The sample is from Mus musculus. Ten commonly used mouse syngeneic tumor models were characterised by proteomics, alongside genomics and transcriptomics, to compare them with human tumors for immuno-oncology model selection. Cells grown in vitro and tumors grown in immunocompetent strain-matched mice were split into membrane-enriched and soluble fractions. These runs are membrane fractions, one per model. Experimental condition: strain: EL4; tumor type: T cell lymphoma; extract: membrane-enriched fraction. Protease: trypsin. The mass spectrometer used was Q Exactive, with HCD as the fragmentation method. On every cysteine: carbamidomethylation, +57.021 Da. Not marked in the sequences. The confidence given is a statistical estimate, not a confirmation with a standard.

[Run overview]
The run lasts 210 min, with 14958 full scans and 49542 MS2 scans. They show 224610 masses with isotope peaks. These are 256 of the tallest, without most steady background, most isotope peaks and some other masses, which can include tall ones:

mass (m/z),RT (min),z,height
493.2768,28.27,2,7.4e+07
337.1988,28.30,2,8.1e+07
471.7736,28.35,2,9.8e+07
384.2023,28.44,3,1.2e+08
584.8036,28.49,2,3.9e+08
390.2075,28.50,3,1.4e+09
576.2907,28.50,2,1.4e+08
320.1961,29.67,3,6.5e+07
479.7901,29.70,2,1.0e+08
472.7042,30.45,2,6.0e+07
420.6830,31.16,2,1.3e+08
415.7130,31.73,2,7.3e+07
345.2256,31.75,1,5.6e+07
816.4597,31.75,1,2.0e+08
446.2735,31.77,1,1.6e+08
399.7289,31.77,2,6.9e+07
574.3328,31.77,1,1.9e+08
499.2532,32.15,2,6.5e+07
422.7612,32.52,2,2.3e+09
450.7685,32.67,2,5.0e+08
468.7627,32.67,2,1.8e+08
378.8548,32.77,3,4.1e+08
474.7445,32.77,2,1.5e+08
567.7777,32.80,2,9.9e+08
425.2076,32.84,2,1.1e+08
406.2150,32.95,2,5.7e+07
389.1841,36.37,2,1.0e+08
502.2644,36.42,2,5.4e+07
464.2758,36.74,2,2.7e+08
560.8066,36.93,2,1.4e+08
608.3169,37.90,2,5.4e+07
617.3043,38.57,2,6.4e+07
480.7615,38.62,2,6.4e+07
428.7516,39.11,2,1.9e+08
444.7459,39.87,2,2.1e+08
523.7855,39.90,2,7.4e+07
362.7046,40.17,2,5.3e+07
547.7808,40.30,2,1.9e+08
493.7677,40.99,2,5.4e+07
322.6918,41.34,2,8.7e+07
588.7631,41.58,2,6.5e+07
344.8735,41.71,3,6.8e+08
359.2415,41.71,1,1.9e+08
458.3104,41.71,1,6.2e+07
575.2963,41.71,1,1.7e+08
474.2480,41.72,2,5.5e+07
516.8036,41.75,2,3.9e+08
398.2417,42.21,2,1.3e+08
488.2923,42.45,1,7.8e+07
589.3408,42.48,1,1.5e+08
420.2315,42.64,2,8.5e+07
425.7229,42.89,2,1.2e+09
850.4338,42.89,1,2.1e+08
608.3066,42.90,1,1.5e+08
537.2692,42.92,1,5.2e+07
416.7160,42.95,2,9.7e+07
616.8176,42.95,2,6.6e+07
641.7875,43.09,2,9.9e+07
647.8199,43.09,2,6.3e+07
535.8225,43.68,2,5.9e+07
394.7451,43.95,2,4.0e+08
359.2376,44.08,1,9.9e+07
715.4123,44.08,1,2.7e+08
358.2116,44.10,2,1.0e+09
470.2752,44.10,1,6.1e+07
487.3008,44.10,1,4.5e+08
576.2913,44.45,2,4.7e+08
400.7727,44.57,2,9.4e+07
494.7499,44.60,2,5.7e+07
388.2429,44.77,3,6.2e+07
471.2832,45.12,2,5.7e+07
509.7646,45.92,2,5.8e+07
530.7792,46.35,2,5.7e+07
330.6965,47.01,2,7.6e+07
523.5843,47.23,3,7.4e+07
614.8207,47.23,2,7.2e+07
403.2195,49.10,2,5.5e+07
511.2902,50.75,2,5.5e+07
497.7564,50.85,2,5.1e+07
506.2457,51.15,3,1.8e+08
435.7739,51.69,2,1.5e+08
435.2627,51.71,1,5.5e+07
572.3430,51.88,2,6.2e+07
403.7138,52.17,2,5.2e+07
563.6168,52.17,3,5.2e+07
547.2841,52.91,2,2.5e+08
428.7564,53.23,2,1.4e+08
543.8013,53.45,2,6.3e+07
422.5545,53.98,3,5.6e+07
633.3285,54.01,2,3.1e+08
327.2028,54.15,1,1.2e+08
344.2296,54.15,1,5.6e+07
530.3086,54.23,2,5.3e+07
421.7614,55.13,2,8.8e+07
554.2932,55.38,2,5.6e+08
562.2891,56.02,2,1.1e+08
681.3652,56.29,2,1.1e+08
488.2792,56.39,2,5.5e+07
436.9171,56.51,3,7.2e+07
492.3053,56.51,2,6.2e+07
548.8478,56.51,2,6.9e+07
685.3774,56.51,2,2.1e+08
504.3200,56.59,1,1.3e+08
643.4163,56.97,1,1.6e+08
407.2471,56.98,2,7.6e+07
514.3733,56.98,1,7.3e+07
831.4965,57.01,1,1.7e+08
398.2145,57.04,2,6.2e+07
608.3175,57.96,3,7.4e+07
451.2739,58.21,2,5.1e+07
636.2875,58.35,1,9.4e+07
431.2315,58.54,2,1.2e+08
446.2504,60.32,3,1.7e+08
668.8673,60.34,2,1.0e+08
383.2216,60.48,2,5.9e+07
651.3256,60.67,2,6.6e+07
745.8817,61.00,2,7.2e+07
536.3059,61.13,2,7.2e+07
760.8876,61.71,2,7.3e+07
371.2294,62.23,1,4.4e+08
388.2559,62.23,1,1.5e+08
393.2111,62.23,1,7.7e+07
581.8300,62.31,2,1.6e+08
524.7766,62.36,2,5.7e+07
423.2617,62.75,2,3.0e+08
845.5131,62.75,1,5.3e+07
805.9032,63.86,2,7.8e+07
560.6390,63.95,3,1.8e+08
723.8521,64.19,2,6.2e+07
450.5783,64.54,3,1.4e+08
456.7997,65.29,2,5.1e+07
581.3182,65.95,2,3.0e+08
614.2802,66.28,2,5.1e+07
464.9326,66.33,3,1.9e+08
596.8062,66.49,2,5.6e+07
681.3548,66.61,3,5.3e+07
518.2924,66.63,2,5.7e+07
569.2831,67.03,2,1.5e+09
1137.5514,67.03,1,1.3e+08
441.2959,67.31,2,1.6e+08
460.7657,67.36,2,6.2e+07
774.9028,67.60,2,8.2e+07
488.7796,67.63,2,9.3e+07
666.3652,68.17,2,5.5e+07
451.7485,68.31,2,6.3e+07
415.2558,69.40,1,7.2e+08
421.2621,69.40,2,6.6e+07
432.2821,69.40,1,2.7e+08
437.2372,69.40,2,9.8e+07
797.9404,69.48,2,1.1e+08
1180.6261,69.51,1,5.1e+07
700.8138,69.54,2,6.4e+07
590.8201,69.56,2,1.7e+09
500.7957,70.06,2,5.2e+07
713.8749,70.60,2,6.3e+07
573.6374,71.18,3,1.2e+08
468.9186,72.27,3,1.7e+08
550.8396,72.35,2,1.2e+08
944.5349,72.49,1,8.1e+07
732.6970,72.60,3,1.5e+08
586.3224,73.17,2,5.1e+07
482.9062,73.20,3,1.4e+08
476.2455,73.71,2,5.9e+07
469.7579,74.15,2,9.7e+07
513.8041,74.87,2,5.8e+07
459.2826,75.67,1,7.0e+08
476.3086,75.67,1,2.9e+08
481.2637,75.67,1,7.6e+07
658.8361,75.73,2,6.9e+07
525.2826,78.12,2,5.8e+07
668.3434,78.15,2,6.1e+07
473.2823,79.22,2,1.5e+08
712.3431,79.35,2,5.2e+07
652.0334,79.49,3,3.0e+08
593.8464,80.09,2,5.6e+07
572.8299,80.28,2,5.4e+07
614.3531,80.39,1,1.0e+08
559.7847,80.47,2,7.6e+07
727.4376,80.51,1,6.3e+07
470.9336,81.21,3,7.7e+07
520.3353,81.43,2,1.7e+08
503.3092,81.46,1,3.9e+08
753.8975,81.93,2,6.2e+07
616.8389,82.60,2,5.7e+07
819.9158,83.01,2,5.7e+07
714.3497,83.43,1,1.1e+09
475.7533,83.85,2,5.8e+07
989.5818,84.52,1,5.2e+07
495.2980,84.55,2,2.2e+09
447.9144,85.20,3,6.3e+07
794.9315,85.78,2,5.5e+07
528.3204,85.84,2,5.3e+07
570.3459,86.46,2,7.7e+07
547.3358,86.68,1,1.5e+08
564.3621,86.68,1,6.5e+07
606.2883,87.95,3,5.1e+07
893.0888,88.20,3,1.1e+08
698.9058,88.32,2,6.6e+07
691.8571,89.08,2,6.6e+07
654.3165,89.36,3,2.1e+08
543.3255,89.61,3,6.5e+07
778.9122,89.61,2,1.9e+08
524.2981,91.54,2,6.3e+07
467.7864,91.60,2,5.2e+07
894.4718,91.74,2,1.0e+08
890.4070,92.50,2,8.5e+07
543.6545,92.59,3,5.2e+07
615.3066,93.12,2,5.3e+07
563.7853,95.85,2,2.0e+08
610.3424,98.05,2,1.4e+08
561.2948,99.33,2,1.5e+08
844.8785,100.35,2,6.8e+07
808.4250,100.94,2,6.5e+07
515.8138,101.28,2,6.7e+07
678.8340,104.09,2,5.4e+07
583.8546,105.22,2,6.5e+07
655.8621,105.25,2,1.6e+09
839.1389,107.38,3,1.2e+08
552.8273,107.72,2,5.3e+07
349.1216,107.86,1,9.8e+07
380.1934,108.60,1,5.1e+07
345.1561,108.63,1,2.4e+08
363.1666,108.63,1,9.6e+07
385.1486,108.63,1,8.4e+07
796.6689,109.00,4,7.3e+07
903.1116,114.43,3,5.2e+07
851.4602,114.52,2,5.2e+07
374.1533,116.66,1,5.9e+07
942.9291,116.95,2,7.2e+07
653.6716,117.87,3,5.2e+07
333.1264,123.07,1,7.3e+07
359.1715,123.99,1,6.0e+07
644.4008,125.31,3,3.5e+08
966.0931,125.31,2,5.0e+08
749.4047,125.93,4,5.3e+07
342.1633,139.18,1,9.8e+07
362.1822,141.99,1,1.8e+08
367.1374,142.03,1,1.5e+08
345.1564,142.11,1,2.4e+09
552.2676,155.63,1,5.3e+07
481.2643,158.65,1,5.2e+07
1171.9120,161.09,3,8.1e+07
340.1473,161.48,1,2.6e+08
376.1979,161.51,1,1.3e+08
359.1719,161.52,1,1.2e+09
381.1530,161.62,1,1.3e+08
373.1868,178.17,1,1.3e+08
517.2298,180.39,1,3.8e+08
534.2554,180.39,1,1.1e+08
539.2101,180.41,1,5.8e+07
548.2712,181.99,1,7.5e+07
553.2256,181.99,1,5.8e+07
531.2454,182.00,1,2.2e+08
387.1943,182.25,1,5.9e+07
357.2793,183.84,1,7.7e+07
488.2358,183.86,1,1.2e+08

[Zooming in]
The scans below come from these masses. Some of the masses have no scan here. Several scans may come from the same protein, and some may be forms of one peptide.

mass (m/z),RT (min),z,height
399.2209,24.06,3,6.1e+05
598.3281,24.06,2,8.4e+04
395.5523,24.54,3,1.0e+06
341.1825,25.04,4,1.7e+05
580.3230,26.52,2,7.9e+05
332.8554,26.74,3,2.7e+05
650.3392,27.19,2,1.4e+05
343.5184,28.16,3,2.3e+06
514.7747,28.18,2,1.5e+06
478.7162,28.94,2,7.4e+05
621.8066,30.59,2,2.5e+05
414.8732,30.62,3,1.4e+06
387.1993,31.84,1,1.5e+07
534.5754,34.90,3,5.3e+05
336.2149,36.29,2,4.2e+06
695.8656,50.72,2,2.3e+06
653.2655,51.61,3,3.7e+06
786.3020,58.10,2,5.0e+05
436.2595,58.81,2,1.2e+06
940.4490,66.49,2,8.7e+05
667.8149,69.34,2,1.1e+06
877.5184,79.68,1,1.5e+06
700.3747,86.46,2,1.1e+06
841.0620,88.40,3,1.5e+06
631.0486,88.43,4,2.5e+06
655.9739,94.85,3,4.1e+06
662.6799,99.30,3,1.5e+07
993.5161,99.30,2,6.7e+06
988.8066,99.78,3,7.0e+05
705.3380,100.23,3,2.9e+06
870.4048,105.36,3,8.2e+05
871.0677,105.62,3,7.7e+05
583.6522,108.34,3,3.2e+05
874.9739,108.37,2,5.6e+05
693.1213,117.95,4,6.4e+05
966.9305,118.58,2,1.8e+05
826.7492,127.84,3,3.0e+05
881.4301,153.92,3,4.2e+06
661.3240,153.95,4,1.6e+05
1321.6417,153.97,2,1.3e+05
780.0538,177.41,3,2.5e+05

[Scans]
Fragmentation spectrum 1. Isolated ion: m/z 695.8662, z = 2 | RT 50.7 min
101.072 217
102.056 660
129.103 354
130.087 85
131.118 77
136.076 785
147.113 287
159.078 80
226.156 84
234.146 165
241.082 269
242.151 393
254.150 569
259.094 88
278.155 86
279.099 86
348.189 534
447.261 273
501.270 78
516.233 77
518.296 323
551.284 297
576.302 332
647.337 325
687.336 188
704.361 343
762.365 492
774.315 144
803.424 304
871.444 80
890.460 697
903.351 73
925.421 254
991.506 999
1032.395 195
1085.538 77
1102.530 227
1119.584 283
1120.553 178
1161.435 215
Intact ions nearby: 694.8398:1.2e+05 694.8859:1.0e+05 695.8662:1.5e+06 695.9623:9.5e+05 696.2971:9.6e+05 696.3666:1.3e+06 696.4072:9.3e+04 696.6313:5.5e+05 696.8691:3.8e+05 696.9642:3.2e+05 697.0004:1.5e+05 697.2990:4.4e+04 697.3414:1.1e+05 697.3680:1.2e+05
Sequence: KSDIGSRPRCSK
Assignment confidence: high, 90%
Also possible: none in contention
Ion assignments:
* 129.103 = y1-H2O
* 130.087 = y1-NH3
* 147.113 = y1
* 234.146 = y2
* 501.270 = b5
* 647.337 = y5
* 803.424 = y6
* 890.460 = y7
Looks chimeric with: KEEEEEEEEYDEGSNLK (3+), giving b4 516.233, y5 518.296, y7 762.365, b6 774.315

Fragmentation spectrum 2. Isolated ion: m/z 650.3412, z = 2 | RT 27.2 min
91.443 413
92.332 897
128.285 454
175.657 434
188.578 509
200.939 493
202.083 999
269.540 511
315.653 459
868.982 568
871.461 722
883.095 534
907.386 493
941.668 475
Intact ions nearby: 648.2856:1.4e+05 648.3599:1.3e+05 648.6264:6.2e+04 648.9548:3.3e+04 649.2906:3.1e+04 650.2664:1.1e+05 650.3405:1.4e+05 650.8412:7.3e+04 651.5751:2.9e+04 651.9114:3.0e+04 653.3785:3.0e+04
Sequence: SNAGVTHGTINTK
Assignment confidence: low, 60%
Also possible: none in contention
Ion assignments:
* 202.083 = b2
* 871.461 = y8

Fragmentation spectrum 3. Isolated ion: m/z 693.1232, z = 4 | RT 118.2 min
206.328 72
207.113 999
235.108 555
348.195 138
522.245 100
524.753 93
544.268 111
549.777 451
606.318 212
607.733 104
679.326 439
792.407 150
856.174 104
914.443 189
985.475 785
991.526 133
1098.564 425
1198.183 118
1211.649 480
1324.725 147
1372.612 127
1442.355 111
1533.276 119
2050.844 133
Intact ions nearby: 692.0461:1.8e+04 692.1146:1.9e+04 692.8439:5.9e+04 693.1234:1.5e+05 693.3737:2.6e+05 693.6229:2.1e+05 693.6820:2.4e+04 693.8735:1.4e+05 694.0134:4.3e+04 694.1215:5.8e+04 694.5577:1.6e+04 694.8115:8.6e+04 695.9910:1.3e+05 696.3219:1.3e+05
Sequence: SFLANQKPTSEEILLIAEQLHMEK
Assignment confidence: high, 90%
Also possible: none in contention
Ion assignments:
* 207.113 = a2
* 235.108 = b2
* 348.195 = b3
* 549.777 = y9(2+)
* 606.318 = y10(2+)
* 914.443 = y7
* 985.475 = y8
* 1098.564 = y9
* 1211.649 = y10
* 1324.725 = y11

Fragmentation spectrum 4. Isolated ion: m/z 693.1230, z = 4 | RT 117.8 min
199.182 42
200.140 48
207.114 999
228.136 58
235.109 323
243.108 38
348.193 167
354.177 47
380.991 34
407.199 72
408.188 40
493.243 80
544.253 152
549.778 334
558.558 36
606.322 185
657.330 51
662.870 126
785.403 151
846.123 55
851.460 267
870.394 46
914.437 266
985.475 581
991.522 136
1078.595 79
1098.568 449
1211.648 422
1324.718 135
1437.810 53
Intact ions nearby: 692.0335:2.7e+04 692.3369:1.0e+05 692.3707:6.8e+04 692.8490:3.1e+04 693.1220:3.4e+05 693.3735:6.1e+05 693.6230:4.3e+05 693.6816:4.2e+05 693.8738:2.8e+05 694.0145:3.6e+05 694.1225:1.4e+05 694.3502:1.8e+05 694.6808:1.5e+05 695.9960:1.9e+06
Same precursor as scan 3 and at about the same time. Shared peaks include scan 3's b3, y7, y8, y9, y9(2+), y10, y10(2+) and y11.
Sequence: SFLANQKPTSEEILLIAEQLHMEK
Assignment confidence: very high, 99%
Also possible: none in contention
Ion assignments:
* 207.114 = a2
* 235.109 = b2
* 243.108 = NQ internal
* 348.193 = b3
* 407.199 = y3
* 493.243 = y8(2+)
* 544.253 = y4
* 549.778 = y9(2+)
* 606.322 = y10(2+)
* 657.330 = y5
* 662.870 = y11(2+)
* 785.403 = y6
* 914.437 = y7
* 985.475 = y8
* 1098.568 = y9
* 1211.648 = y10
* 1324.718 = y11
* 1437.810 = y12

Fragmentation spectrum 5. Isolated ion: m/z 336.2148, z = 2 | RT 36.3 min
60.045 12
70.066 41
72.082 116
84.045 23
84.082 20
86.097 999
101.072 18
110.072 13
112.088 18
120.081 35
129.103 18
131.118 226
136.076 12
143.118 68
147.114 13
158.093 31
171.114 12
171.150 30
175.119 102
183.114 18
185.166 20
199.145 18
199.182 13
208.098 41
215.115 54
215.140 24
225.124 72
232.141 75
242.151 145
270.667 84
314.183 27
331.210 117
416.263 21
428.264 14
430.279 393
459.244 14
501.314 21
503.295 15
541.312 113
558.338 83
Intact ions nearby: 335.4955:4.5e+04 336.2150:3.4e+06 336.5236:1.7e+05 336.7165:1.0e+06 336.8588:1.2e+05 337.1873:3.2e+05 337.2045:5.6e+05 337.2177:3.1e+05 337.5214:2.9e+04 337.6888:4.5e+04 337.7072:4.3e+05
Sequence: GLAGVVR
Assignment confidence: very low, 35%
Also possible: GLGIGVR - very low, 20%; GLAVGVR - very low, 5%
Ion assignments (best match):
* 72.082 = V immonium
* 86.097 = L/I immonium
* 112.088 = R-NH3 immonium
* 143.118 = a2
* 158.093 = y1-NH3
* 171.114 = b2
* 171.150 = VV-CO internal
* 175.119 = y1
* 199.145 = VV internal
* 242.151 = b3
* 430.279 = y4
* 501.314 = y5

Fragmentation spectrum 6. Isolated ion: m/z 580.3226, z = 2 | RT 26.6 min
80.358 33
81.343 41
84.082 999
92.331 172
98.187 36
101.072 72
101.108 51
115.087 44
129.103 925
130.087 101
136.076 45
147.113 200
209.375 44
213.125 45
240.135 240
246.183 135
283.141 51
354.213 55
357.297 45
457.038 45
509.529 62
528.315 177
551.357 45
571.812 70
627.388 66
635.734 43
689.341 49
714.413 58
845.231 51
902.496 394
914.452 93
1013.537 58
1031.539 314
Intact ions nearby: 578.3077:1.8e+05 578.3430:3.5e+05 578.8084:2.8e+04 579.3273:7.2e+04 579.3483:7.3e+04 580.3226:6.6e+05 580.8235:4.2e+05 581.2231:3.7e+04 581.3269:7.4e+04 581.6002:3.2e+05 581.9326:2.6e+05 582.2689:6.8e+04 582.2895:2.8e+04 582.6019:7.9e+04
Sequence: KESTSVGPQVK
Assignment confidence: very high, 99%
Also possible: none in contention
Ion assignments:
* 84.082 = K-NH3 immonium
* 101.072 = Q immonium
* 101.108 = a1
* 129.103 = y1-H2O
* 130.087 = y1-NH3
* 147.113 = y1
* 240.135 = b2-H2O
* 246.183 = y2
* 283.141 = GPQ internal
* 528.315 = y5
* 571.812 = precursor-NH3(2+)
* 627.388 = y6
* 689.341 = b7
* 714.413 = y7
* 902.496 = y9
* 914.452 = b9
* 1013.537 = b10
* 1031.539 = y10

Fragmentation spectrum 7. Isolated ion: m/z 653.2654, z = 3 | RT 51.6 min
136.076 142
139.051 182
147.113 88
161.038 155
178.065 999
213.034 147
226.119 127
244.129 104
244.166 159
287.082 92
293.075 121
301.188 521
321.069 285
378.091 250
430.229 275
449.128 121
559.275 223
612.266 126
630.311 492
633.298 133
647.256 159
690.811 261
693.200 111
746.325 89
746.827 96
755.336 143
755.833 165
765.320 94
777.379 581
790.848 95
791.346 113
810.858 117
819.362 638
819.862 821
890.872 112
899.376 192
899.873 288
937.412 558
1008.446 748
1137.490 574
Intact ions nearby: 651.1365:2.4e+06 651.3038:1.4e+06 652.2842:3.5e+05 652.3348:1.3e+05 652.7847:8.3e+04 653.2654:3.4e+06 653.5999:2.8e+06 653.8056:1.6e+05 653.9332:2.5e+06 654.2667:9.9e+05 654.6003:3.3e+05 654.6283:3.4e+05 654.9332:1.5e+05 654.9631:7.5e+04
Sequence: CCAADDKEACFAEEGPK
Assignment confidence: moderate, 75%
Also possible: none in contention
Ion assignments:
* 147.113 = y1
* 244.129 = DK internal
* 244.166 = y2
* 293.075 = a2
* 301.188 = y3
* 321.069 = b2
* 430.229 = y4
* 559.275 = y5
* 630.311 = y6
* 633.298 = y11(2+)
* 647.256 = precursor-H2O(3+)
* 690.811 = y12(2+)
* 693.200 = b6
* 777.379 = y7
* 819.362 = y15(2+)
* 819.862 = y15(2+) M+1
* 890.872 = y16-NH3(2+)
* 899.376 = y16(2+)
* 899.873 = y16(2+) M+1
* 937.412 = y8
* 1008.446 = y9
* 1137.490 = y10

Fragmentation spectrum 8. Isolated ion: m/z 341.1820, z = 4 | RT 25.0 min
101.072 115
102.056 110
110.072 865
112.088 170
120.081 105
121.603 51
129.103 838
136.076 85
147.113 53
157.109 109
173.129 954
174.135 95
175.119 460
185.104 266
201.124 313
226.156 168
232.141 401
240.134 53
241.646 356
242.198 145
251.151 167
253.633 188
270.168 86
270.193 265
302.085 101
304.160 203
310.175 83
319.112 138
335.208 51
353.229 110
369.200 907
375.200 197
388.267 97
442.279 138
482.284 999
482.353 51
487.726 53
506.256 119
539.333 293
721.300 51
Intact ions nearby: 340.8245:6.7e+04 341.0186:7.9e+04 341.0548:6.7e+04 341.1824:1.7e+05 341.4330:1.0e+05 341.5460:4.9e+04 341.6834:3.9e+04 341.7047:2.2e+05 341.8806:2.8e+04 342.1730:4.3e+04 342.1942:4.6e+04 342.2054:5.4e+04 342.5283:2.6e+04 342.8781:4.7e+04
Sequence: RLTQEDLHHGR
Assignment confidence: very high, 99%
Also possible: none in contention
Ion assignments:
* 101.072 = Q immonium
* 102.056 = E immonium
* 110.072 = H immonium
* 112.088 = R-NH3 immonium
* 157.109 = y1-H2O
* 175.119 = y1
* 185.104 = y3(2+)
* 232.141 = y2
* 242.198 = a2
* 253.633 = y4(2+)
* 270.193 = b2
* 310.175 = y5(2+)
* 353.229 = b3-H2O
* 369.200 = y3
* 487.726 = y8-NH3(2+)
* 506.256 = y4

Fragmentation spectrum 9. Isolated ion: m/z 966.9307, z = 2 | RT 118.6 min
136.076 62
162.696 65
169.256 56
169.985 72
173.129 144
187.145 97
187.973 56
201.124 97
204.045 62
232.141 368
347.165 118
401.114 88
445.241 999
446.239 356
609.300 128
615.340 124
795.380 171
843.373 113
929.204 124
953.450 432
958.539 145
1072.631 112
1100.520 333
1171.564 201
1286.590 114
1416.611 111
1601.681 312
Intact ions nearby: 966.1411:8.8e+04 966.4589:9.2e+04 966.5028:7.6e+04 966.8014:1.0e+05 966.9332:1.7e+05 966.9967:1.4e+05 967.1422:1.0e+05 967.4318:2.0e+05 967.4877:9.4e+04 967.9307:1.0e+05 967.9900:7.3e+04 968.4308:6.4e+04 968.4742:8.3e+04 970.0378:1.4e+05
Sequence: SLMGEEDAFSAWYVDGR
Assignment confidence: very high, 99%
Also possible: none in contention
Ion assignments:
* 136.076 = Y immonium
* 173.129 = a2
* 201.124 = b2
* 232.141 = y2
* 347.165 = y3
* 446.239 = y4
* 609.300 = y5
* 795.380 = y6
* 953.450 = y8
* 1100.520 = y9
* 1171.564 = y10
* 1286.590 = y11
* 1601.681 = y14

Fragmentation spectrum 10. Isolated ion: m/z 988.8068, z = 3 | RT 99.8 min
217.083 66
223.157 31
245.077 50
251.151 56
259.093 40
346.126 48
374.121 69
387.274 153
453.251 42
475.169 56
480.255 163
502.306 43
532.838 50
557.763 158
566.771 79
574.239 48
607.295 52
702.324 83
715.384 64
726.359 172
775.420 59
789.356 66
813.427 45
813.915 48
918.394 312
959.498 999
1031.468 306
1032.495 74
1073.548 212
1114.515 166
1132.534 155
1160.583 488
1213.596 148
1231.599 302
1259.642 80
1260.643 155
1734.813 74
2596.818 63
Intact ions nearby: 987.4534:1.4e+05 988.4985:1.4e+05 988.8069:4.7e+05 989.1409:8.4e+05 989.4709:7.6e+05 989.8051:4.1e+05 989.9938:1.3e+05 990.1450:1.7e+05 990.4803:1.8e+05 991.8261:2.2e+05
Sequence: HLSSNYSEITVTDEEVSNPSCLDLVR
Assignment confidence: very high, 99%
Also possible: none in contention
Ion assignments:
* 217.083 = SE internal
* 223.157 = a2
* 245.077 = DE internal
* 251.151 = b2
* 259.093 = EE internal
* 346.126 = TDE internal
* 374.121 = DEE internal
* 387.274 = y3
* 475.169 = TDEE internal
* 480.255 = y8(2+)
* 502.306 = y4
* 557.763 = b10-H2O(2+)
* 566.771 = b10(2+)
* 607.295 = b11-H2O(2+)
* 702.324 = b6
* 775.420 = y6
* 789.356 = b7
* 918.394 = b8
* 959.498 = y8
* 1031.468 = b9
* 1073.548 = y9
* 1114.515 = b10-H2O
* 1132.534 = b10
* 1160.583 = y10
* 1213.596 = y21(2+)
* 1231.599 = b11
* 1259.642 = y11

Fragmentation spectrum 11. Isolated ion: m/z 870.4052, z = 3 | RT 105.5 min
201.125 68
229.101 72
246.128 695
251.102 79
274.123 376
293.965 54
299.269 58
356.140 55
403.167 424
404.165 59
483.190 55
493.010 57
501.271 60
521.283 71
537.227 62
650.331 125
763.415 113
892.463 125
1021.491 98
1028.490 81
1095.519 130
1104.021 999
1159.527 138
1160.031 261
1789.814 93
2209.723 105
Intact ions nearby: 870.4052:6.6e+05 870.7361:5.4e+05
Sequence: CLEPPSHPEEPSDLEELEQFAR
Assignment confidence: high, 90%
Also possible: none in contention
Ion assignments:
* 246.128 = a2
* 274.123 = b2
* 403.167 = b3
* 521.283 = y4
* 650.331 = y5
* 763.415 = y6
* 892.463 = y7
* 1021.491 = y8
* 1095.519 = y19-NH3(2+)
* 1104.021 = y19(2+)
* 1159.527 = y20-H2O(2+)
* 1160.031 = y20-NH3(2+)

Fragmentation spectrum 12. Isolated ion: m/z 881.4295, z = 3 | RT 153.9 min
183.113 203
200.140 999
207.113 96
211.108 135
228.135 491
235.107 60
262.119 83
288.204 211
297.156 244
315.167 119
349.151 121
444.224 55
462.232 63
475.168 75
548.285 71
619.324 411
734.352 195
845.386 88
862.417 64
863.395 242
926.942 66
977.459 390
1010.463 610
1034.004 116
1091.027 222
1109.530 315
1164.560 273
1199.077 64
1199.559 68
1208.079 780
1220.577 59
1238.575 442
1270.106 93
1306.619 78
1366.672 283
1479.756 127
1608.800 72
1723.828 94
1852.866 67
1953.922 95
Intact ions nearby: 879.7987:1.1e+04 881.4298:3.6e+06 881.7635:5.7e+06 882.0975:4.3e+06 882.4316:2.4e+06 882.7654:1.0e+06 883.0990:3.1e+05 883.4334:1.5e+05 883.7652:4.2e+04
Sequence: NLSFNITEDELKEVFEDAMEIR
Assignment confidence: very high, 99%
Also possible: none in contention
Ion assignments:
* 200.140 = a2
* 207.113 = SF-CO internal
* 211.108 = b2-NH3
* 228.135 = b2
* 235.107 = SF internal
* 262.119 = FN internal
* 288.204 = y2
* 297.156 = b3-H2O
* 315.167 = b3
* 349.151 = SFN internal
* 444.224 = b4-H2O
* 462.232 = b4
* 475.168 = TEDE internal
* 548.285 = y4
* 619.324 = y5
* 734.352 = y6
* 845.386 = y7-H2O
* 862.417 = y14(2+)
* 863.395 = y7
* 926.942 = y15(2+)
* 977.459 = y16(2+)
* 1010.463 = y8
* 1034.004 = y17(2+)
* 1091.027 = y18(2+)
* 1109.530 = y9
* 1164.560 = y19(2+)
* 1199.077 = y20-H2O(2+)
* 1199.559 = y20-NH3(2+)
* 1208.079 = y20(2+)
* 1238.575 = y10
* 1366.672 = y11
* 1479.756 = y12
* 1608.800 = y13
* 1723.828 = y14
* 1852.866 = y15
* 1953.922 = y16

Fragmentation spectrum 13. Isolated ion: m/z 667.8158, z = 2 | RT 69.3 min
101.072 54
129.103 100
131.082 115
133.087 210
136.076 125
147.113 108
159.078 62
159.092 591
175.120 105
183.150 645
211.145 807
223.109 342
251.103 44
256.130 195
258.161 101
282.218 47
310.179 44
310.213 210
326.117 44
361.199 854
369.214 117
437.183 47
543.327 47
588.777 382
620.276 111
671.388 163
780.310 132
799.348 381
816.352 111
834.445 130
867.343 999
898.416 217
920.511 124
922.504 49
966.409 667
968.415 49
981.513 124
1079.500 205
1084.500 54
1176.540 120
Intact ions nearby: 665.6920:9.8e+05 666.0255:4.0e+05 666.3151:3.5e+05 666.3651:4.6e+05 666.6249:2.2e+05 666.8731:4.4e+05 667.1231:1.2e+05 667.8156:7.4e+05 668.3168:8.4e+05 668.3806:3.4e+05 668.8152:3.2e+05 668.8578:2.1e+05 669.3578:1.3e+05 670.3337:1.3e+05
Sequence: SAPLVSCSGDWR
Assignment confidence: very high, 99%
Also possible: none in contention
Ion assignments:
* 131.082 = a2
* 159.078 = b2
* 159.092 = W immonium
* 175.120 = y1
* 183.150 = PL-CO internal
* 211.145 = PL internal
* 256.130 = b3
* 310.213 = PLV internal
* 361.199 = y2
* 369.214 = b4
* 588.777 = y10(2+)
* 620.276 = y5
* 780.310 = y6
* 867.343 = y7
* 966.409 = y8
* 1079.500 = y9
* 1176.540 = y10

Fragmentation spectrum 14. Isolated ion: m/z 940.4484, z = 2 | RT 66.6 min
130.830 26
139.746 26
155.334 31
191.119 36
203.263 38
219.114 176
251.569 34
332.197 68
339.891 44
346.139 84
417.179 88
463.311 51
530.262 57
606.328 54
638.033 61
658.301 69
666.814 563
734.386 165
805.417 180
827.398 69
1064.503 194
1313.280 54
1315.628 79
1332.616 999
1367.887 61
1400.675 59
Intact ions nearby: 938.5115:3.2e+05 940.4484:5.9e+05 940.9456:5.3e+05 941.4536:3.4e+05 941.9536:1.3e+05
Sequence: NKRDQCCIISGESGAGK
Assignment confidence: low, 60%
Also possible: none in contention
Ion assignments:
* 332.197 = y4
* 530.262 = y6-H2O
* 658.301 = b11-NH3(2+)
* 666.814 = b11(2+)
* 805.417 = y9
* 1332.616 = b11

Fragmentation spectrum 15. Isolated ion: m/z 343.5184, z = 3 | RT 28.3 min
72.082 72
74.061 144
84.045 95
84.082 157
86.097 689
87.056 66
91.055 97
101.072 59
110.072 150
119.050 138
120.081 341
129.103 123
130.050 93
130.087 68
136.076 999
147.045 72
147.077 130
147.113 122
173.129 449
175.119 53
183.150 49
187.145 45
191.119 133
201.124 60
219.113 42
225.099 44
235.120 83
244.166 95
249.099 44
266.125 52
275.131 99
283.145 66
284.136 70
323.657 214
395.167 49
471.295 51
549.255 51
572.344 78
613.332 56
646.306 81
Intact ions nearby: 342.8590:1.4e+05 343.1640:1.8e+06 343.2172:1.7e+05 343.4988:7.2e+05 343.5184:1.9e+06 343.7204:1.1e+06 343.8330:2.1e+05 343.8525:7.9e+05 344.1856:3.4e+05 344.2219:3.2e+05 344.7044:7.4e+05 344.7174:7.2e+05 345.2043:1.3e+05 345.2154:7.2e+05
Sequence: SLTNSHLEK
Assignment confidence: high, 90%
Also possible: none in contention
Ion assignments:
* 74.061 = y1(2+)
* 84.045 = E-H2O immonium
* 84.082 = K-NH3 immonium
* 86.097 = L/I immonium
* 87.056 = N immonium
* 110.072 = H immonium
* 129.103 = y1-H2O
* 130.087 = y1-NH3
* 147.113 = y1
* 173.129 = a2
* 201.124 = b2
* 613.332 = y5

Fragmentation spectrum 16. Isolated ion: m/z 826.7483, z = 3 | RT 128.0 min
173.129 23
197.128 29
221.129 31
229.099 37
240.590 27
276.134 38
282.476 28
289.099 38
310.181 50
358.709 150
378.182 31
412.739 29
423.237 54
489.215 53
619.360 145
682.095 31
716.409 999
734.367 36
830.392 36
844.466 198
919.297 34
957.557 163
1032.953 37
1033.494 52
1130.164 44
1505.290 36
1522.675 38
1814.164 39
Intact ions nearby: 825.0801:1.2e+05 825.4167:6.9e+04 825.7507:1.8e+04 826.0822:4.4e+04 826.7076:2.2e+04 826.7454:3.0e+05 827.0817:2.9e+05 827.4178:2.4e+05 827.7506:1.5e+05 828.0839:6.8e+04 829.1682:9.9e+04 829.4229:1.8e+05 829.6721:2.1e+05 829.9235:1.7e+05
Sequence: LSCQPMLSVDDFQLQPPVTFR
Assignment confidence: high, 90%
Also possible: none in contention
Ion assignments:
* 173.129 = a2
* 197.128 = PV internal
* 229.099 = PM internal
* 276.134 = FQ internal
* 289.099 = CQ internal
* 310.181 = y5(2+)
* 358.709 = y6(2+)
* 423.237 = y3
* 489.215 = b4
* 619.360 = y5
* 716.409 = y6
* 830.392 = b7
* 844.466 = y7
* 957.557 = y8

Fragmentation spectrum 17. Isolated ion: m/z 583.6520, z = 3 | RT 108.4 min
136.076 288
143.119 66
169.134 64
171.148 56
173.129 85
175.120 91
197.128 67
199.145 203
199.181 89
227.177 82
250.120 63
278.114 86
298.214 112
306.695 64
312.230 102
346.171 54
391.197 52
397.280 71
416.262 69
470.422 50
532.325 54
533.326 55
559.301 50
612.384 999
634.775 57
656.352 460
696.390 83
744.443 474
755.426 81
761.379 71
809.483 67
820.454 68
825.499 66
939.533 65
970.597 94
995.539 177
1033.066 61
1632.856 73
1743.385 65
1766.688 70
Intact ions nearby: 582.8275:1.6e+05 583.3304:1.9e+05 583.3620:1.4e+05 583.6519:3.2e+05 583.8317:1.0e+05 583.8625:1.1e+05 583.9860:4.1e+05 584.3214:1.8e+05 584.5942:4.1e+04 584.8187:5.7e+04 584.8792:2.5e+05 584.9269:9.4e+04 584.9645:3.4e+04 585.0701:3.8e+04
Sequence: NYLEQIYNVPVAAVR
Assignment confidence: very high, 99%
Also possible: none in contention
Ion assignments:
* 136.076 = Y immonium
* 175.120 = y1
* 250.120 = a2
* 278.114 = b2
* 306.695 = y6(2+)
* 391.197 = b3
* 416.262 = y4
* 612.384 = y6
* 761.379 = b6
* 825.499 = y8

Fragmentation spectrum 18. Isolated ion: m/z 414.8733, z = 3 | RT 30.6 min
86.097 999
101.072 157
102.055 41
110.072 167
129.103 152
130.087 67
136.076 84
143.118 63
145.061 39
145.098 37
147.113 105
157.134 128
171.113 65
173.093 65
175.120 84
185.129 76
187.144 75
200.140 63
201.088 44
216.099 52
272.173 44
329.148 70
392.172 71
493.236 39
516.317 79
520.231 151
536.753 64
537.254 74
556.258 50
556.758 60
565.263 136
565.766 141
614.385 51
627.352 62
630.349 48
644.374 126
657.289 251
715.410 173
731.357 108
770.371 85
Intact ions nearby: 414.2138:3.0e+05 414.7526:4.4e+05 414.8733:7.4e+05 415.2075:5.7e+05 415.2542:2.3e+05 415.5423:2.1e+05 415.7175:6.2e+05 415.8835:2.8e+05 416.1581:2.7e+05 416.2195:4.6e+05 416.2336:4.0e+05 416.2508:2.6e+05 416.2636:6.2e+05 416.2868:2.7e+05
Sequence: LGSSQLHQCGR
Assignment confidence: very high, 99%
Also possible: none in contention
Ion assignments:
* 86.097 = L/I immonium
* 101.072 = Q immonium
* 110.072 = H immonium
* 143.118 = a2
* 145.061 = GS internal
* 171.113 = b2
* 175.120 = y1
* 216.099 = SQ internal
* 329.148 = y5(2+)
* 392.172 = y3
* 493.236 = y8(2+)
* 520.231 = y4
* 536.753 = y9(2+)
* 537.254 = y9(2+) M+1
* 556.258 = y10-H2O(2+)
* 556.758 = y10-H2O(2+) M+1
* 565.263 = y10(2+)
* 565.766 = y10(2+) M+1
* 657.289 = y5
* 770.371 = y6

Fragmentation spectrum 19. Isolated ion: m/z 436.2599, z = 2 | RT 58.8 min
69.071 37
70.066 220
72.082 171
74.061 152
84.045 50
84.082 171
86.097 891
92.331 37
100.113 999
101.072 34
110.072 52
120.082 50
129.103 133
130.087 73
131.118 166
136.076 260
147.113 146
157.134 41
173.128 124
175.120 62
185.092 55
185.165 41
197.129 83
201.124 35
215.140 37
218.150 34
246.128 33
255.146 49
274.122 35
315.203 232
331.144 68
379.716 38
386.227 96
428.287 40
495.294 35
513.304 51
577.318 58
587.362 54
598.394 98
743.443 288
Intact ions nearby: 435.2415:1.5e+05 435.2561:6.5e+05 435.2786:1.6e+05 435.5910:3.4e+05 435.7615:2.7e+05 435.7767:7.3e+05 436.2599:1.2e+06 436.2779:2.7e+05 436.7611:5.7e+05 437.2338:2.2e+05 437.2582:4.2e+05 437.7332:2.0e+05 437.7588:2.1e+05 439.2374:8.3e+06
Sequence: LCGILPAK
Assignment confidence: very high, 99%
Also possible: none in contention
Ion assignments:
* 70.066 = P immonium
* 84.082 = K-NH3 immonium
* 86.097 = L/I immonium
* 129.103 = y1-H2O
* 130.087 = y1-NH3
* 147.113 = y1
* 201.124 = y2-NH3
* 218.150 = y2
* 246.128 = a2
* 274.122 = b2
* 315.203 = y3
* 331.144 = b3
* 379.716 = y7(2+)
* 428.287 = y4
* 598.394 = y6

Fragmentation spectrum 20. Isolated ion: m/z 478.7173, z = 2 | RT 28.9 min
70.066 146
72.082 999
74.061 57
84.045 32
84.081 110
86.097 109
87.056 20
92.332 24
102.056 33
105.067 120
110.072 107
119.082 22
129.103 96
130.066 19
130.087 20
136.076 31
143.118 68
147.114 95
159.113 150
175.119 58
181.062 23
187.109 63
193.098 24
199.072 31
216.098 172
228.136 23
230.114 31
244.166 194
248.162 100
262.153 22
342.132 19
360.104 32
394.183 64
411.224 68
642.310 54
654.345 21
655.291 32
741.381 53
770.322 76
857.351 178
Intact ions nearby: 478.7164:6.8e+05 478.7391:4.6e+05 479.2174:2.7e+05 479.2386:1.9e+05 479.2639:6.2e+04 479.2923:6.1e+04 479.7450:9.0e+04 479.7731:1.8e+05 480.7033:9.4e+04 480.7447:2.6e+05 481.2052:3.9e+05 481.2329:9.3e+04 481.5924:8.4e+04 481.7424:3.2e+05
Sequence: VSDDEYTK
Assignment confidence: very high, 99%
Also possible: none in contention
Ion assignments:
* 72.082 = V immonium
* 74.061 = T immonium
* 84.045 = E-H2O immonium
* 84.081 = K-NH3 immonium
* 102.056 = E immonium
* 129.103 = y1-H2O
* 130.087 = y1-NH3
* 136.076 = Y immonium
* 147.114 = y1
* 159.113 = a2
* 187.109 = b2
* 248.162 = y2
* 360.104 = DDE internal
* 411.224 = y3
* 655.291 = y5
* 770.322 = y6
* 857.351 = y7

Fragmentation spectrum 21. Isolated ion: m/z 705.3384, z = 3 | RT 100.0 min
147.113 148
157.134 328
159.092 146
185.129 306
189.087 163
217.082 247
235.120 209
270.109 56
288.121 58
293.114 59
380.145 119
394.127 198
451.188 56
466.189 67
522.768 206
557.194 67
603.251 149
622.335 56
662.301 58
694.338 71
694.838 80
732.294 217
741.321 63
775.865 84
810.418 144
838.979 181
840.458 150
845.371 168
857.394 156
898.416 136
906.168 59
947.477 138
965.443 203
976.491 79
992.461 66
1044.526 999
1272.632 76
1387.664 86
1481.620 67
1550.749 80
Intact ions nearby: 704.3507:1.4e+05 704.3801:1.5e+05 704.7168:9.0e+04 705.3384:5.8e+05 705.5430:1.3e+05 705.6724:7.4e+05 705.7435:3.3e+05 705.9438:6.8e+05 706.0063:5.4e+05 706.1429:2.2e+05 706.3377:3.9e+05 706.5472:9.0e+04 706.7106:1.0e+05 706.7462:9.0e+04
Sequence: IASEYYDDLPHYNSWIK
Assignment confidence: very high, 99%
Also possible: none in contention
Ion assignments:
* 147.113 = y1
* 157.134 = a2
* 159.092 = W immonium
* 185.129 = b2
* 189.087 = SE-CO internal
* 217.082 = SE internal
* 235.120 = PH internal
* 270.109 = ASE-H2O internal
* 288.121 = ASE internal
* 293.114 = EY internal
* 380.145 = SEY internal
* 394.127 = YDD internal
* 522.768 = y8(2+)
* 694.338 = y11(2+)
* 694.838 = y11(2+) M+1
* 775.865 = y12(2+)
* 810.418 = y6
* 857.394 = y13(2+)
* 947.477 = y7
* 965.443 = y15(2+)
* 1044.526 = y8
* 1272.632 = y10
* 1387.664 = y11
* 1550.749 = y12

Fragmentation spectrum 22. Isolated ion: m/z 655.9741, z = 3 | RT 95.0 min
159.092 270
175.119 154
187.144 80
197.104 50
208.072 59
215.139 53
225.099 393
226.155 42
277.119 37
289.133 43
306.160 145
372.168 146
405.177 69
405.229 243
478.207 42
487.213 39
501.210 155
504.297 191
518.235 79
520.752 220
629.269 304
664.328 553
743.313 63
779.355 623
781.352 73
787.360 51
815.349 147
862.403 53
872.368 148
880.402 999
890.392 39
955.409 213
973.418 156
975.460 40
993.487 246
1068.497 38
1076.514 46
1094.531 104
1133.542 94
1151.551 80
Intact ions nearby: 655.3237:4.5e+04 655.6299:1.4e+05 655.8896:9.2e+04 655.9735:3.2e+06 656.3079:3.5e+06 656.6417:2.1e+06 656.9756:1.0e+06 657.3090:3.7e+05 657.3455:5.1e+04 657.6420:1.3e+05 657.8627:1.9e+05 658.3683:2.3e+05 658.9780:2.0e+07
Sequence: SHFEQWGTLTDCVVMR
Assignment confidence: very high, 99%
Also possible: none in contention
Ion assignments:
* 159.092 = W immonium
* 175.119 = y1
* 187.144 = TL-CO internal
* 197.104 = a2
* 215.139 = TL internal
* 225.099 = b2
* 277.119 = FE internal
* 289.133 = y2-NH3
* 306.160 = y2
* 372.168 = b3
* 405.177 = FEQ internal
* 405.229 = y3
* 478.207 = b8-H2O(2+)
* 487.213 = b8(2+)
* 501.210 = b4
* 504.297 = y4
* 629.269 = b5
* 664.328 = y5
* 779.355 = y6
* 815.349 = b6
* 872.368 = b7
* 880.402 = y7
* 955.409 = b8-H2O
* 973.418 = b8
* 993.487 = y8
* 1068.497 = b9-H2O
* 1094.531 = y9
* 1133.542 = y10-H2O
* 1151.551 = y10

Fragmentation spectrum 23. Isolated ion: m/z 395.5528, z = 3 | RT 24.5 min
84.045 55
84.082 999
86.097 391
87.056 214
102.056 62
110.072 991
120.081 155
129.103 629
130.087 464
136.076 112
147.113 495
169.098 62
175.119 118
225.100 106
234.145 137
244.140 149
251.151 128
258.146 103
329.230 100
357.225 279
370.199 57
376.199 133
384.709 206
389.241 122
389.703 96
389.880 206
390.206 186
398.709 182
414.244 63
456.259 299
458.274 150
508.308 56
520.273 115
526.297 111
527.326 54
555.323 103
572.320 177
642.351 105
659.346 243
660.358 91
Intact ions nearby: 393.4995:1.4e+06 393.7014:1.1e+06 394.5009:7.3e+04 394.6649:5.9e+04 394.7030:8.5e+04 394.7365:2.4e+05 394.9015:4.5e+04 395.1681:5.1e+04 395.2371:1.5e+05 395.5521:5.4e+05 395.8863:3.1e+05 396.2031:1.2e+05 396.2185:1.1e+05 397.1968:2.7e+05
Sequence: RSLTNSHLEK
Assignment confidence: very high, 99%
Also possible: none in contention
Ion assignments:
* 84.045 = E-H2O immonium
* 84.082 = K-NH3 immonium
* 86.097 = L/I immonium
* 87.056 = N immonium
* 102.056 = E immonium
* 110.072 = H immonium
* 129.103 = y1-H2O
* 130.087 = y1-NH3
* 147.113 = y1
* 225.100 = SH internal
* 244.140 = b2
* 251.151 = HL internal
* 258.146 = y2-H2O
* 329.230 = a3
* 357.225 = b3
* 389.241 = y3
* 389.703 = b7-H2O(2+)
* 389.880 = precursor-NH3(3+)
* 398.709 = b7(2+)
* 458.274 = b4
* 526.297 = y4
* 572.320 = b5
* 659.346 = b6

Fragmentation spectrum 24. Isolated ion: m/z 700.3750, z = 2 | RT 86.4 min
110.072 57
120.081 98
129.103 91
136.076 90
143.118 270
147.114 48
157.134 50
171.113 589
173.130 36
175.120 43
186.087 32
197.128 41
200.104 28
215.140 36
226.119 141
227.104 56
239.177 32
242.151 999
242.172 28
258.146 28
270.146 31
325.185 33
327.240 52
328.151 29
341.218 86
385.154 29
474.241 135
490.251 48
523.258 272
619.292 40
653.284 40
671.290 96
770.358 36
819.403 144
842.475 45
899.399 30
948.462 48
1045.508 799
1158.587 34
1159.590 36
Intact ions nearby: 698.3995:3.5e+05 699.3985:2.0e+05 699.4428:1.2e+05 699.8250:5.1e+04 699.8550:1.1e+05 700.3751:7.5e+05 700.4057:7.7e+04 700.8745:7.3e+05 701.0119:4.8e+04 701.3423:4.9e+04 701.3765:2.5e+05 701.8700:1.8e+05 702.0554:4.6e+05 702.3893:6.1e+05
Sequence: GIALPETVEDVEK
Assignment confidence: very high, 99%
Also possible: none in contention
Ion assignments:
* 129.103 = y1-H2O
* 143.118 = a2
* 147.114 = y1
* 171.113 = b2
* 227.104 = PE internal
* 242.151 = b3
* 258.146 = y2-H2O
* 328.151 = PET internal
* 490.251 = y4
* 523.258 = y9(2+)
* 619.292 = y5
* 671.290 = PETVED internal
* 819.403 = y7
* 948.462 = y8
* 1045.508 = y9
* 1158.587 = y10
* 1159.590 = y10 M+1

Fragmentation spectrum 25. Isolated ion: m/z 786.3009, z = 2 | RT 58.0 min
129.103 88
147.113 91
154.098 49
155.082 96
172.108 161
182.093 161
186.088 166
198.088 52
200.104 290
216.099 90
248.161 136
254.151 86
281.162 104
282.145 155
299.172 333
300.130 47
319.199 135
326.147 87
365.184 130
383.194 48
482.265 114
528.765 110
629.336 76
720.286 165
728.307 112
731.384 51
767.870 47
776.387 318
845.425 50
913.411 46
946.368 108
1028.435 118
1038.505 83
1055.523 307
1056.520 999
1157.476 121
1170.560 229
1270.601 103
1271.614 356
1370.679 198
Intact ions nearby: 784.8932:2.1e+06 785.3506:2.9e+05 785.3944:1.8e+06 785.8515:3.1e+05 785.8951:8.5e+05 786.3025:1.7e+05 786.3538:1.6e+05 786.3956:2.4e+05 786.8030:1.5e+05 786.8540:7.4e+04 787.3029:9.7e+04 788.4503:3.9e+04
Sequence: no confident match

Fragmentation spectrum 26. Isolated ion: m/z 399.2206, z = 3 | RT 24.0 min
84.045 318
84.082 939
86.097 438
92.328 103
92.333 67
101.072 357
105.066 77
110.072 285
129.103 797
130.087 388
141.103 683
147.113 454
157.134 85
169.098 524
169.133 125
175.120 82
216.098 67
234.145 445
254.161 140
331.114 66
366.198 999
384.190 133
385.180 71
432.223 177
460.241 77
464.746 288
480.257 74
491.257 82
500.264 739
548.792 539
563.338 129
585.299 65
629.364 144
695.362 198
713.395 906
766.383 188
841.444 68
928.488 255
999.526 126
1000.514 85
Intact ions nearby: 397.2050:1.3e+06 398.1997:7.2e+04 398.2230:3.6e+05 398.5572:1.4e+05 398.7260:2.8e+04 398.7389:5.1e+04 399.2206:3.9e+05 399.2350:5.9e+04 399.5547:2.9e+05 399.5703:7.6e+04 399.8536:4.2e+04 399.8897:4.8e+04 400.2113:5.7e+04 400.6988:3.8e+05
Sequence: VPASQPRPESK
Assignment confidence: very high, 99%
Also possible: none in contention
Ion assignments:
* 84.045 = E-H2O immonium
* 84.082 = K-NH3 immonium
* 101.072 = Q immonium
* 129.103 = y1-H2O
* 130.087 = y1-NH3
* 147.113 = y1
* 169.133 = a2
* 234.145 = y2
* 366.198 = y10(3+)
* 384.190 = PASQ internal
* 460.241 = y4
* 464.746 = y8(2+)
* 480.257 = PRPE internal
* 491.257 = y9-H2O(2+)
* 500.264 = y9(2+)
* 548.792 = y10(2+)
* 713.395 = y6
* 928.488 = y8
* 999.526 = y9

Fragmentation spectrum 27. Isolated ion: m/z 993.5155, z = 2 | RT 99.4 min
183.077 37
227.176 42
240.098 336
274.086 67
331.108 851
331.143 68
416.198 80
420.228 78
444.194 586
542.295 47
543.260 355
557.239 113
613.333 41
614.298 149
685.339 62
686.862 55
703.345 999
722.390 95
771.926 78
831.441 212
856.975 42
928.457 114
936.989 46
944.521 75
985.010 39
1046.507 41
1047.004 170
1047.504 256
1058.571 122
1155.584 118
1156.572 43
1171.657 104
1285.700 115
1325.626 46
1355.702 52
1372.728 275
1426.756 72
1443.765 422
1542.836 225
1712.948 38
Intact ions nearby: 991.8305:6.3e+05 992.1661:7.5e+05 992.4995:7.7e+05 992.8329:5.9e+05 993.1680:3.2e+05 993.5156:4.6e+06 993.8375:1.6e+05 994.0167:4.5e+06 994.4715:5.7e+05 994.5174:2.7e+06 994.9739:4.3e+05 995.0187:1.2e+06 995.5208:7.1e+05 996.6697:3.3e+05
Sequence: [Acetyl]-ACGLVASNLNLKPGECLK
Assignment confidence: very high, 99%
Also possible: none in contention
Ion assignments:
* 274.086 = b2
* 331.108 = b3
* 331.143 = CGL internal
* 416.198 = a4
* 420.228 = y3
* 444.194 = b4
* 543.260 = b5
* 557.239 = PGECL internal
* 614.298 = b6
* 685.339 = y6-H2O
* 686.862 = y12(2+)
* 703.345 = y6
* 722.390 = y13(2+)
* 771.926 = y14(2+)
* 831.441 = y7
* 856.975 = y16(2+)
* 928.457 = b9
* 936.989 = y17(2+)
* 944.521 = y8
* 1058.571 = y9
* 1155.584 = b11
* 1171.657 = y10
* 1285.700 = y11
* 1355.702 = y12-NH3
* 1372.728 = y12
* 1443.765 = y13
* 1542.836 = y14
* 1712.948 = y16

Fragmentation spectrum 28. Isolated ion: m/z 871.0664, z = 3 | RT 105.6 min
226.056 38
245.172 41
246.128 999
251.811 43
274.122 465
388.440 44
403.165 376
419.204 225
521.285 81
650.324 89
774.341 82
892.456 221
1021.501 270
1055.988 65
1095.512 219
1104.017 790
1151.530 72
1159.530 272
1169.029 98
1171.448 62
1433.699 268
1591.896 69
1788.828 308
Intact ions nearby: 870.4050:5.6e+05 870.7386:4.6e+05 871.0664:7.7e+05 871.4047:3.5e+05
Sequence: CLEPPSHPEEPSDLEELEQFAR selected as M+2
Assignment confidence: high, 90%
Also possible: none in contention
Ion assignments:
* 246.128 = a2
* 274.122 = b2
* 403.165 = b3
* 419.204 = PPSH internal
* 521.285 = y4
* 650.324 = y5
* 892.456 = y7
* 1021.501 = y8
* 1095.512 = y19-NH3(2+)
* 1104.017 = y19(2+)
* 1159.530 = y20-H2O(2+)
* 1433.699 = y12
* 1788.828 = y15

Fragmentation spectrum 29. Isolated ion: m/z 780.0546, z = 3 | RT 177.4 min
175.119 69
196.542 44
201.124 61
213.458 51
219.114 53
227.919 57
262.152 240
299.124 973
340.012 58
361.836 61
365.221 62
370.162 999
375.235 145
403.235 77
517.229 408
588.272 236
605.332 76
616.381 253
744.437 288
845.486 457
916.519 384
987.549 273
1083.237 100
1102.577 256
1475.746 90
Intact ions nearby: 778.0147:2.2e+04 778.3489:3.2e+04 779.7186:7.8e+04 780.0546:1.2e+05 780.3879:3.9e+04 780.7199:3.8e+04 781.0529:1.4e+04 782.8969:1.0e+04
Sequence: unidentified

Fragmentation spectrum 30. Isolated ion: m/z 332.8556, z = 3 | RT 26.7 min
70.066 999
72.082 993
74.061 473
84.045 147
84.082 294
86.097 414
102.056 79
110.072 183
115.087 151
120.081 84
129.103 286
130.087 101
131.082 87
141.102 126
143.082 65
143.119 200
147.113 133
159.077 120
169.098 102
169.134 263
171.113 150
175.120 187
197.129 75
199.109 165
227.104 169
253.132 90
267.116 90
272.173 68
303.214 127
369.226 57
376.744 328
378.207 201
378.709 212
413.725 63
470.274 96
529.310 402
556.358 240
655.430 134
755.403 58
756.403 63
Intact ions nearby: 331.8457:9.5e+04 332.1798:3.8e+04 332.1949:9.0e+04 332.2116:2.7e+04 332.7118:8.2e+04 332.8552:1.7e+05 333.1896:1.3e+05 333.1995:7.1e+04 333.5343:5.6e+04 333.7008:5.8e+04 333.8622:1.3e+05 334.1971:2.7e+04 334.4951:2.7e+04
Sequence: VAAPEPEKR
Assignment confidence: very high, 99%
Also possible: none in contention
Ion assignments:
* 70.066 = P immonium
* 72.082 = V immonium
* 84.045 = E-H2O immonium
* 84.082 = K-NH3 immonium
* 102.056 = E immonium
* 115.087 = AA-CO internal
* 141.102 = AP-CO internal
* 143.082 = AA internal
* 143.119 = a2
* 169.098 = AP internal
* 171.113 = b2
* 175.120 = y1
* 199.109 = PE-CO internal
* 227.104 = PE internal
* 303.214 = y2
* 378.207 = y6(2+)
* 413.725 = y7(2+)
* 529.310 = y4
* 755.403 = y6

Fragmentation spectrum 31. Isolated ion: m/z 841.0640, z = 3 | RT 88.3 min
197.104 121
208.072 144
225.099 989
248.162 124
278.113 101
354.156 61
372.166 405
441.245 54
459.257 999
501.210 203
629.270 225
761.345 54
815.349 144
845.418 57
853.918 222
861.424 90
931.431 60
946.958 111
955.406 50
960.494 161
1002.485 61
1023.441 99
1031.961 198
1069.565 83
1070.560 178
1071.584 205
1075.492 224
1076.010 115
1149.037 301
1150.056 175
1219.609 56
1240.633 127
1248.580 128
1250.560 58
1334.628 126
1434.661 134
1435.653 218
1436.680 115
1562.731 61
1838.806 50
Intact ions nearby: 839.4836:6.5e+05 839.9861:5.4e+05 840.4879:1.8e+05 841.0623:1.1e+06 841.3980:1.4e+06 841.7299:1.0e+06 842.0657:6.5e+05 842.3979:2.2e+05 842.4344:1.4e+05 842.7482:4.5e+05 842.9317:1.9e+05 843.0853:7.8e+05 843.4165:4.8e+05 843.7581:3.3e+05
Compared with scan 22, the neutral mass is about 555.27 Da heavier. The peaks in common include that scan's b2, b3, b4, b5 and b6. Shifted by that mass: that scan's y2 to 861.424 (y7 here), y3 to 960.494 (y8 here), y5 to 1219.609 (y10 here), y6 to 1334.628 (y11 here), y7 to 1435.653 (y12 here).
Sequence: SHFEQWGTLTDCVVMRDPNTK
Assignment confidence: very high, 99%
Also possible: none in contention
Ion assignments:
* 197.104 = a2
* 225.099 = b2
* 248.162 = y2
* 354.156 = b3-H2O
* 372.166 = b3
* 441.245 = y4-H2O
* 459.257 = y4
* 501.210 = b4
* 629.270 = b5
* 815.349 = b6
* 853.918 = y15(2+)
* 861.424 = y7
* 946.958 = y16(2+)
* 955.406 = b8-H2O
* 960.494 = y8
* 1002.485 = y17-NH3(2+)
* 1023.441 = b17-NH3(2+)
* 1031.961 = b17(2+)
* 1075.492 = y18(2+)
* 1149.037 = y19(2+)
* 1219.609 = y10
* 1334.628 = y11
* 1435.653 = y12

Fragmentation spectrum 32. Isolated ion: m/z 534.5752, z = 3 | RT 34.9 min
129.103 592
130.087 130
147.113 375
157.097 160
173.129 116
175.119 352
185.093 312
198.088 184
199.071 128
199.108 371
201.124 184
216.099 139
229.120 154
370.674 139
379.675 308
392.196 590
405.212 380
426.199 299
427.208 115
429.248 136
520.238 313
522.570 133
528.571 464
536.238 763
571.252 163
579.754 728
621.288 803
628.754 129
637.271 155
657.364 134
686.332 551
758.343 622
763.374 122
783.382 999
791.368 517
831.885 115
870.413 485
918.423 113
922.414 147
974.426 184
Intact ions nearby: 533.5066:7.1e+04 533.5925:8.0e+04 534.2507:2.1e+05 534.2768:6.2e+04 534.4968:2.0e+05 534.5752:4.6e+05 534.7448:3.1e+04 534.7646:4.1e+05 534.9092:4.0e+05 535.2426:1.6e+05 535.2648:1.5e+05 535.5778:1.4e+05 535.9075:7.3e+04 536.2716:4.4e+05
Sequence: QSLDSPSEHTDTER
Assignment confidence: very high, 99%
Also possible: none in contention
Ion assignments:
* 157.097 = SP-CO internal
* 173.129 = SL-CO internal
* 175.119 = y1
* 185.093 = SP internal
* 198.088 = b2-H2O
* 199.071 = b2-NH3
* 201.124 = SL internal
* 216.099 = b2
* 229.120 = LD internal
* 370.674 = y6-H2O(2+)
* 379.675 = y6(2+)
* 405.212 = y3
* 426.199 = b4-H2O
* 520.238 = y4
* 528.571 = precursor-H2O(3+)
* 536.238 = y9(2+)
* 571.252 = y10-NH3(2+)
* 579.754 = y10(2+)
* 621.288 = y5
* 628.754 = y11-NH3(2+)
* 637.271 = y11(2+)
* 758.343 = y6
* 974.426 = y8

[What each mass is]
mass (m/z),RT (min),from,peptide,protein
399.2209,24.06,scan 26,VPASQPRPESK,G3bp1
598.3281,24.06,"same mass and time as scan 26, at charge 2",VPASQPRPESK,G3bp1
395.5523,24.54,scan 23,RSLTNSHLEK,Slc38a1
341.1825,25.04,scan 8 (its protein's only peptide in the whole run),RLTQEDLHHGR,Slc9a8 (rests on one peptide)
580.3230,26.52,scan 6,KESTSVGPQVK,Zc3h18
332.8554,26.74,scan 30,VAAPEPEKR,Ikbip (or a close relative)
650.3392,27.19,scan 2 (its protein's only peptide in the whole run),SNAGVTHGTINTK (uncertain),"Nfkb1, if the peptide is right (rests on one peptide)"
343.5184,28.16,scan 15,SLTNSHLEK,Slc38a1
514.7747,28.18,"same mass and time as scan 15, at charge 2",SLTNSHLEK,Slc38a1
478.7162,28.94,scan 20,VSDDEYTK,Pde2a
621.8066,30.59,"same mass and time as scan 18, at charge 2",LGSSQLHQCGR,Slc22a3
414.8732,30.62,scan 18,LGSSQLHQCGR,Slc22a3
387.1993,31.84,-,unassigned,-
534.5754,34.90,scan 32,QSLDSPSEHTDTER,Pou2f2
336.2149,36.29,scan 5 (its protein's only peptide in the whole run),GLAGVVR (only a guess),"Nur77, if the peptide is right (rests on one peptide)"
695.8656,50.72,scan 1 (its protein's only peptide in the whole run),KSDIGSRPRCSK,Usp53 (rests on one peptide)
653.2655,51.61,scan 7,CCAADDKEACFAEEGPK (uncertain),-
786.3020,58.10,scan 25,unassigned,-
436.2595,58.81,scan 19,LCGILPAK,Npm3
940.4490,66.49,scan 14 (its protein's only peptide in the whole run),NKRDQCCIISGESGAGK (uncertain),"Myo7b, if the peptide is right (rests on one peptide)"
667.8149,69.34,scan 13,SAPLVSCSGDWR,Slc22a3
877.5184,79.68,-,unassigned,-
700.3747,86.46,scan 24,GIALPETVEDVEK,Slc22a3
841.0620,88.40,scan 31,SHFEQWGTLTDCVVMRDPNTK,Hnrnpa1
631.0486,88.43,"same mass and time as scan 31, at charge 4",SHFEQWGTLTDCVVMRDPNTK,Hnrnpa1
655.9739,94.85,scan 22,SHFEQWGTLTDCVVMR,Hnrnpa1
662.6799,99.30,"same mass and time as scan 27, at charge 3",[Acetyl]-ACGLVASNLNLKPGECLK,Lgals1
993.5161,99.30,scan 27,[Acetyl]-ACGLVASNLNLKPGECLK,Lgals1
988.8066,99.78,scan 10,HLSSNYSEITVTDEEVSNPSCLDLVR,Slc22a3
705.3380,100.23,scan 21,IASEYYDDLPHYNSWIK,Degs1
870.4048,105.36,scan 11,CLEPPSHPEEPSDLEELEQFAR,Pou2f2
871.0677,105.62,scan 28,CLEPPSHPEEPSDLEELEQFAR selected as M+2,Pou2f2
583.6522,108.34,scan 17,NYLEQIYNVPVAAVR,Mrpl23
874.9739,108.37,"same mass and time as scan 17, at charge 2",NYLEQIYNVPVAAVR,Mrpl23
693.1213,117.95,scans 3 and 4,SFLANQKPTSEEILLIAEQLHMEK,Pou2f2
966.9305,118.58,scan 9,SLMGEEDAFSAWYVDGR,Slc38a1
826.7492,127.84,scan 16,LSCQPMLSVDDFQLQPPVTFR,Npm3
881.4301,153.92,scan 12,NLSFNITEDELKEVFEDAMEIR,Ncl
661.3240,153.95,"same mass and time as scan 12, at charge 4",NLSFNITEDELKEVFEDAMEIR,Ncl
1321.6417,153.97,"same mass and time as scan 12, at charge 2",NLSFNITEDELKEVFEDAMEIR,Ncl
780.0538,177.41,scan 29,unassigned,-

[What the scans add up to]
- Scans 3, 4, 11, 28 and 32: 3 peptides of POU domain, class 2, transcription factor 2 (Pou2f2, Q00196). These scans cover residues 22-35, 171-192 and 299-322 of its 463 residues.
- Scans 9, 15 and 23: 3 peptides of Sodium-coupled neutral amino acid symporter 1 (Slc38a1, Q8K2P7). These scans cover residues 51-60 and 179-195 of its 485 residues.
- Scans 10, 13, 18 and 24: 4 peptides of Solute carrier family 22 member 3 (Slc22a3, Q9WTW5). These scans cover residues 116-127, 313-338 and 517-540 of its 551 residues.
- Scans 16 and 19: 2 peptides of Nucleoplasmin-3 (Npm3, Q9CPP0). These scans cover residues 103-123 and 162-169 of its 175 residues.
- Scans 22 and 31: 2 peptides of Heterogeneous nuclear ribonucleoprotein A1 (Hnrnpa1, P49312). These scans cover residues 32-52 of its 320 residues.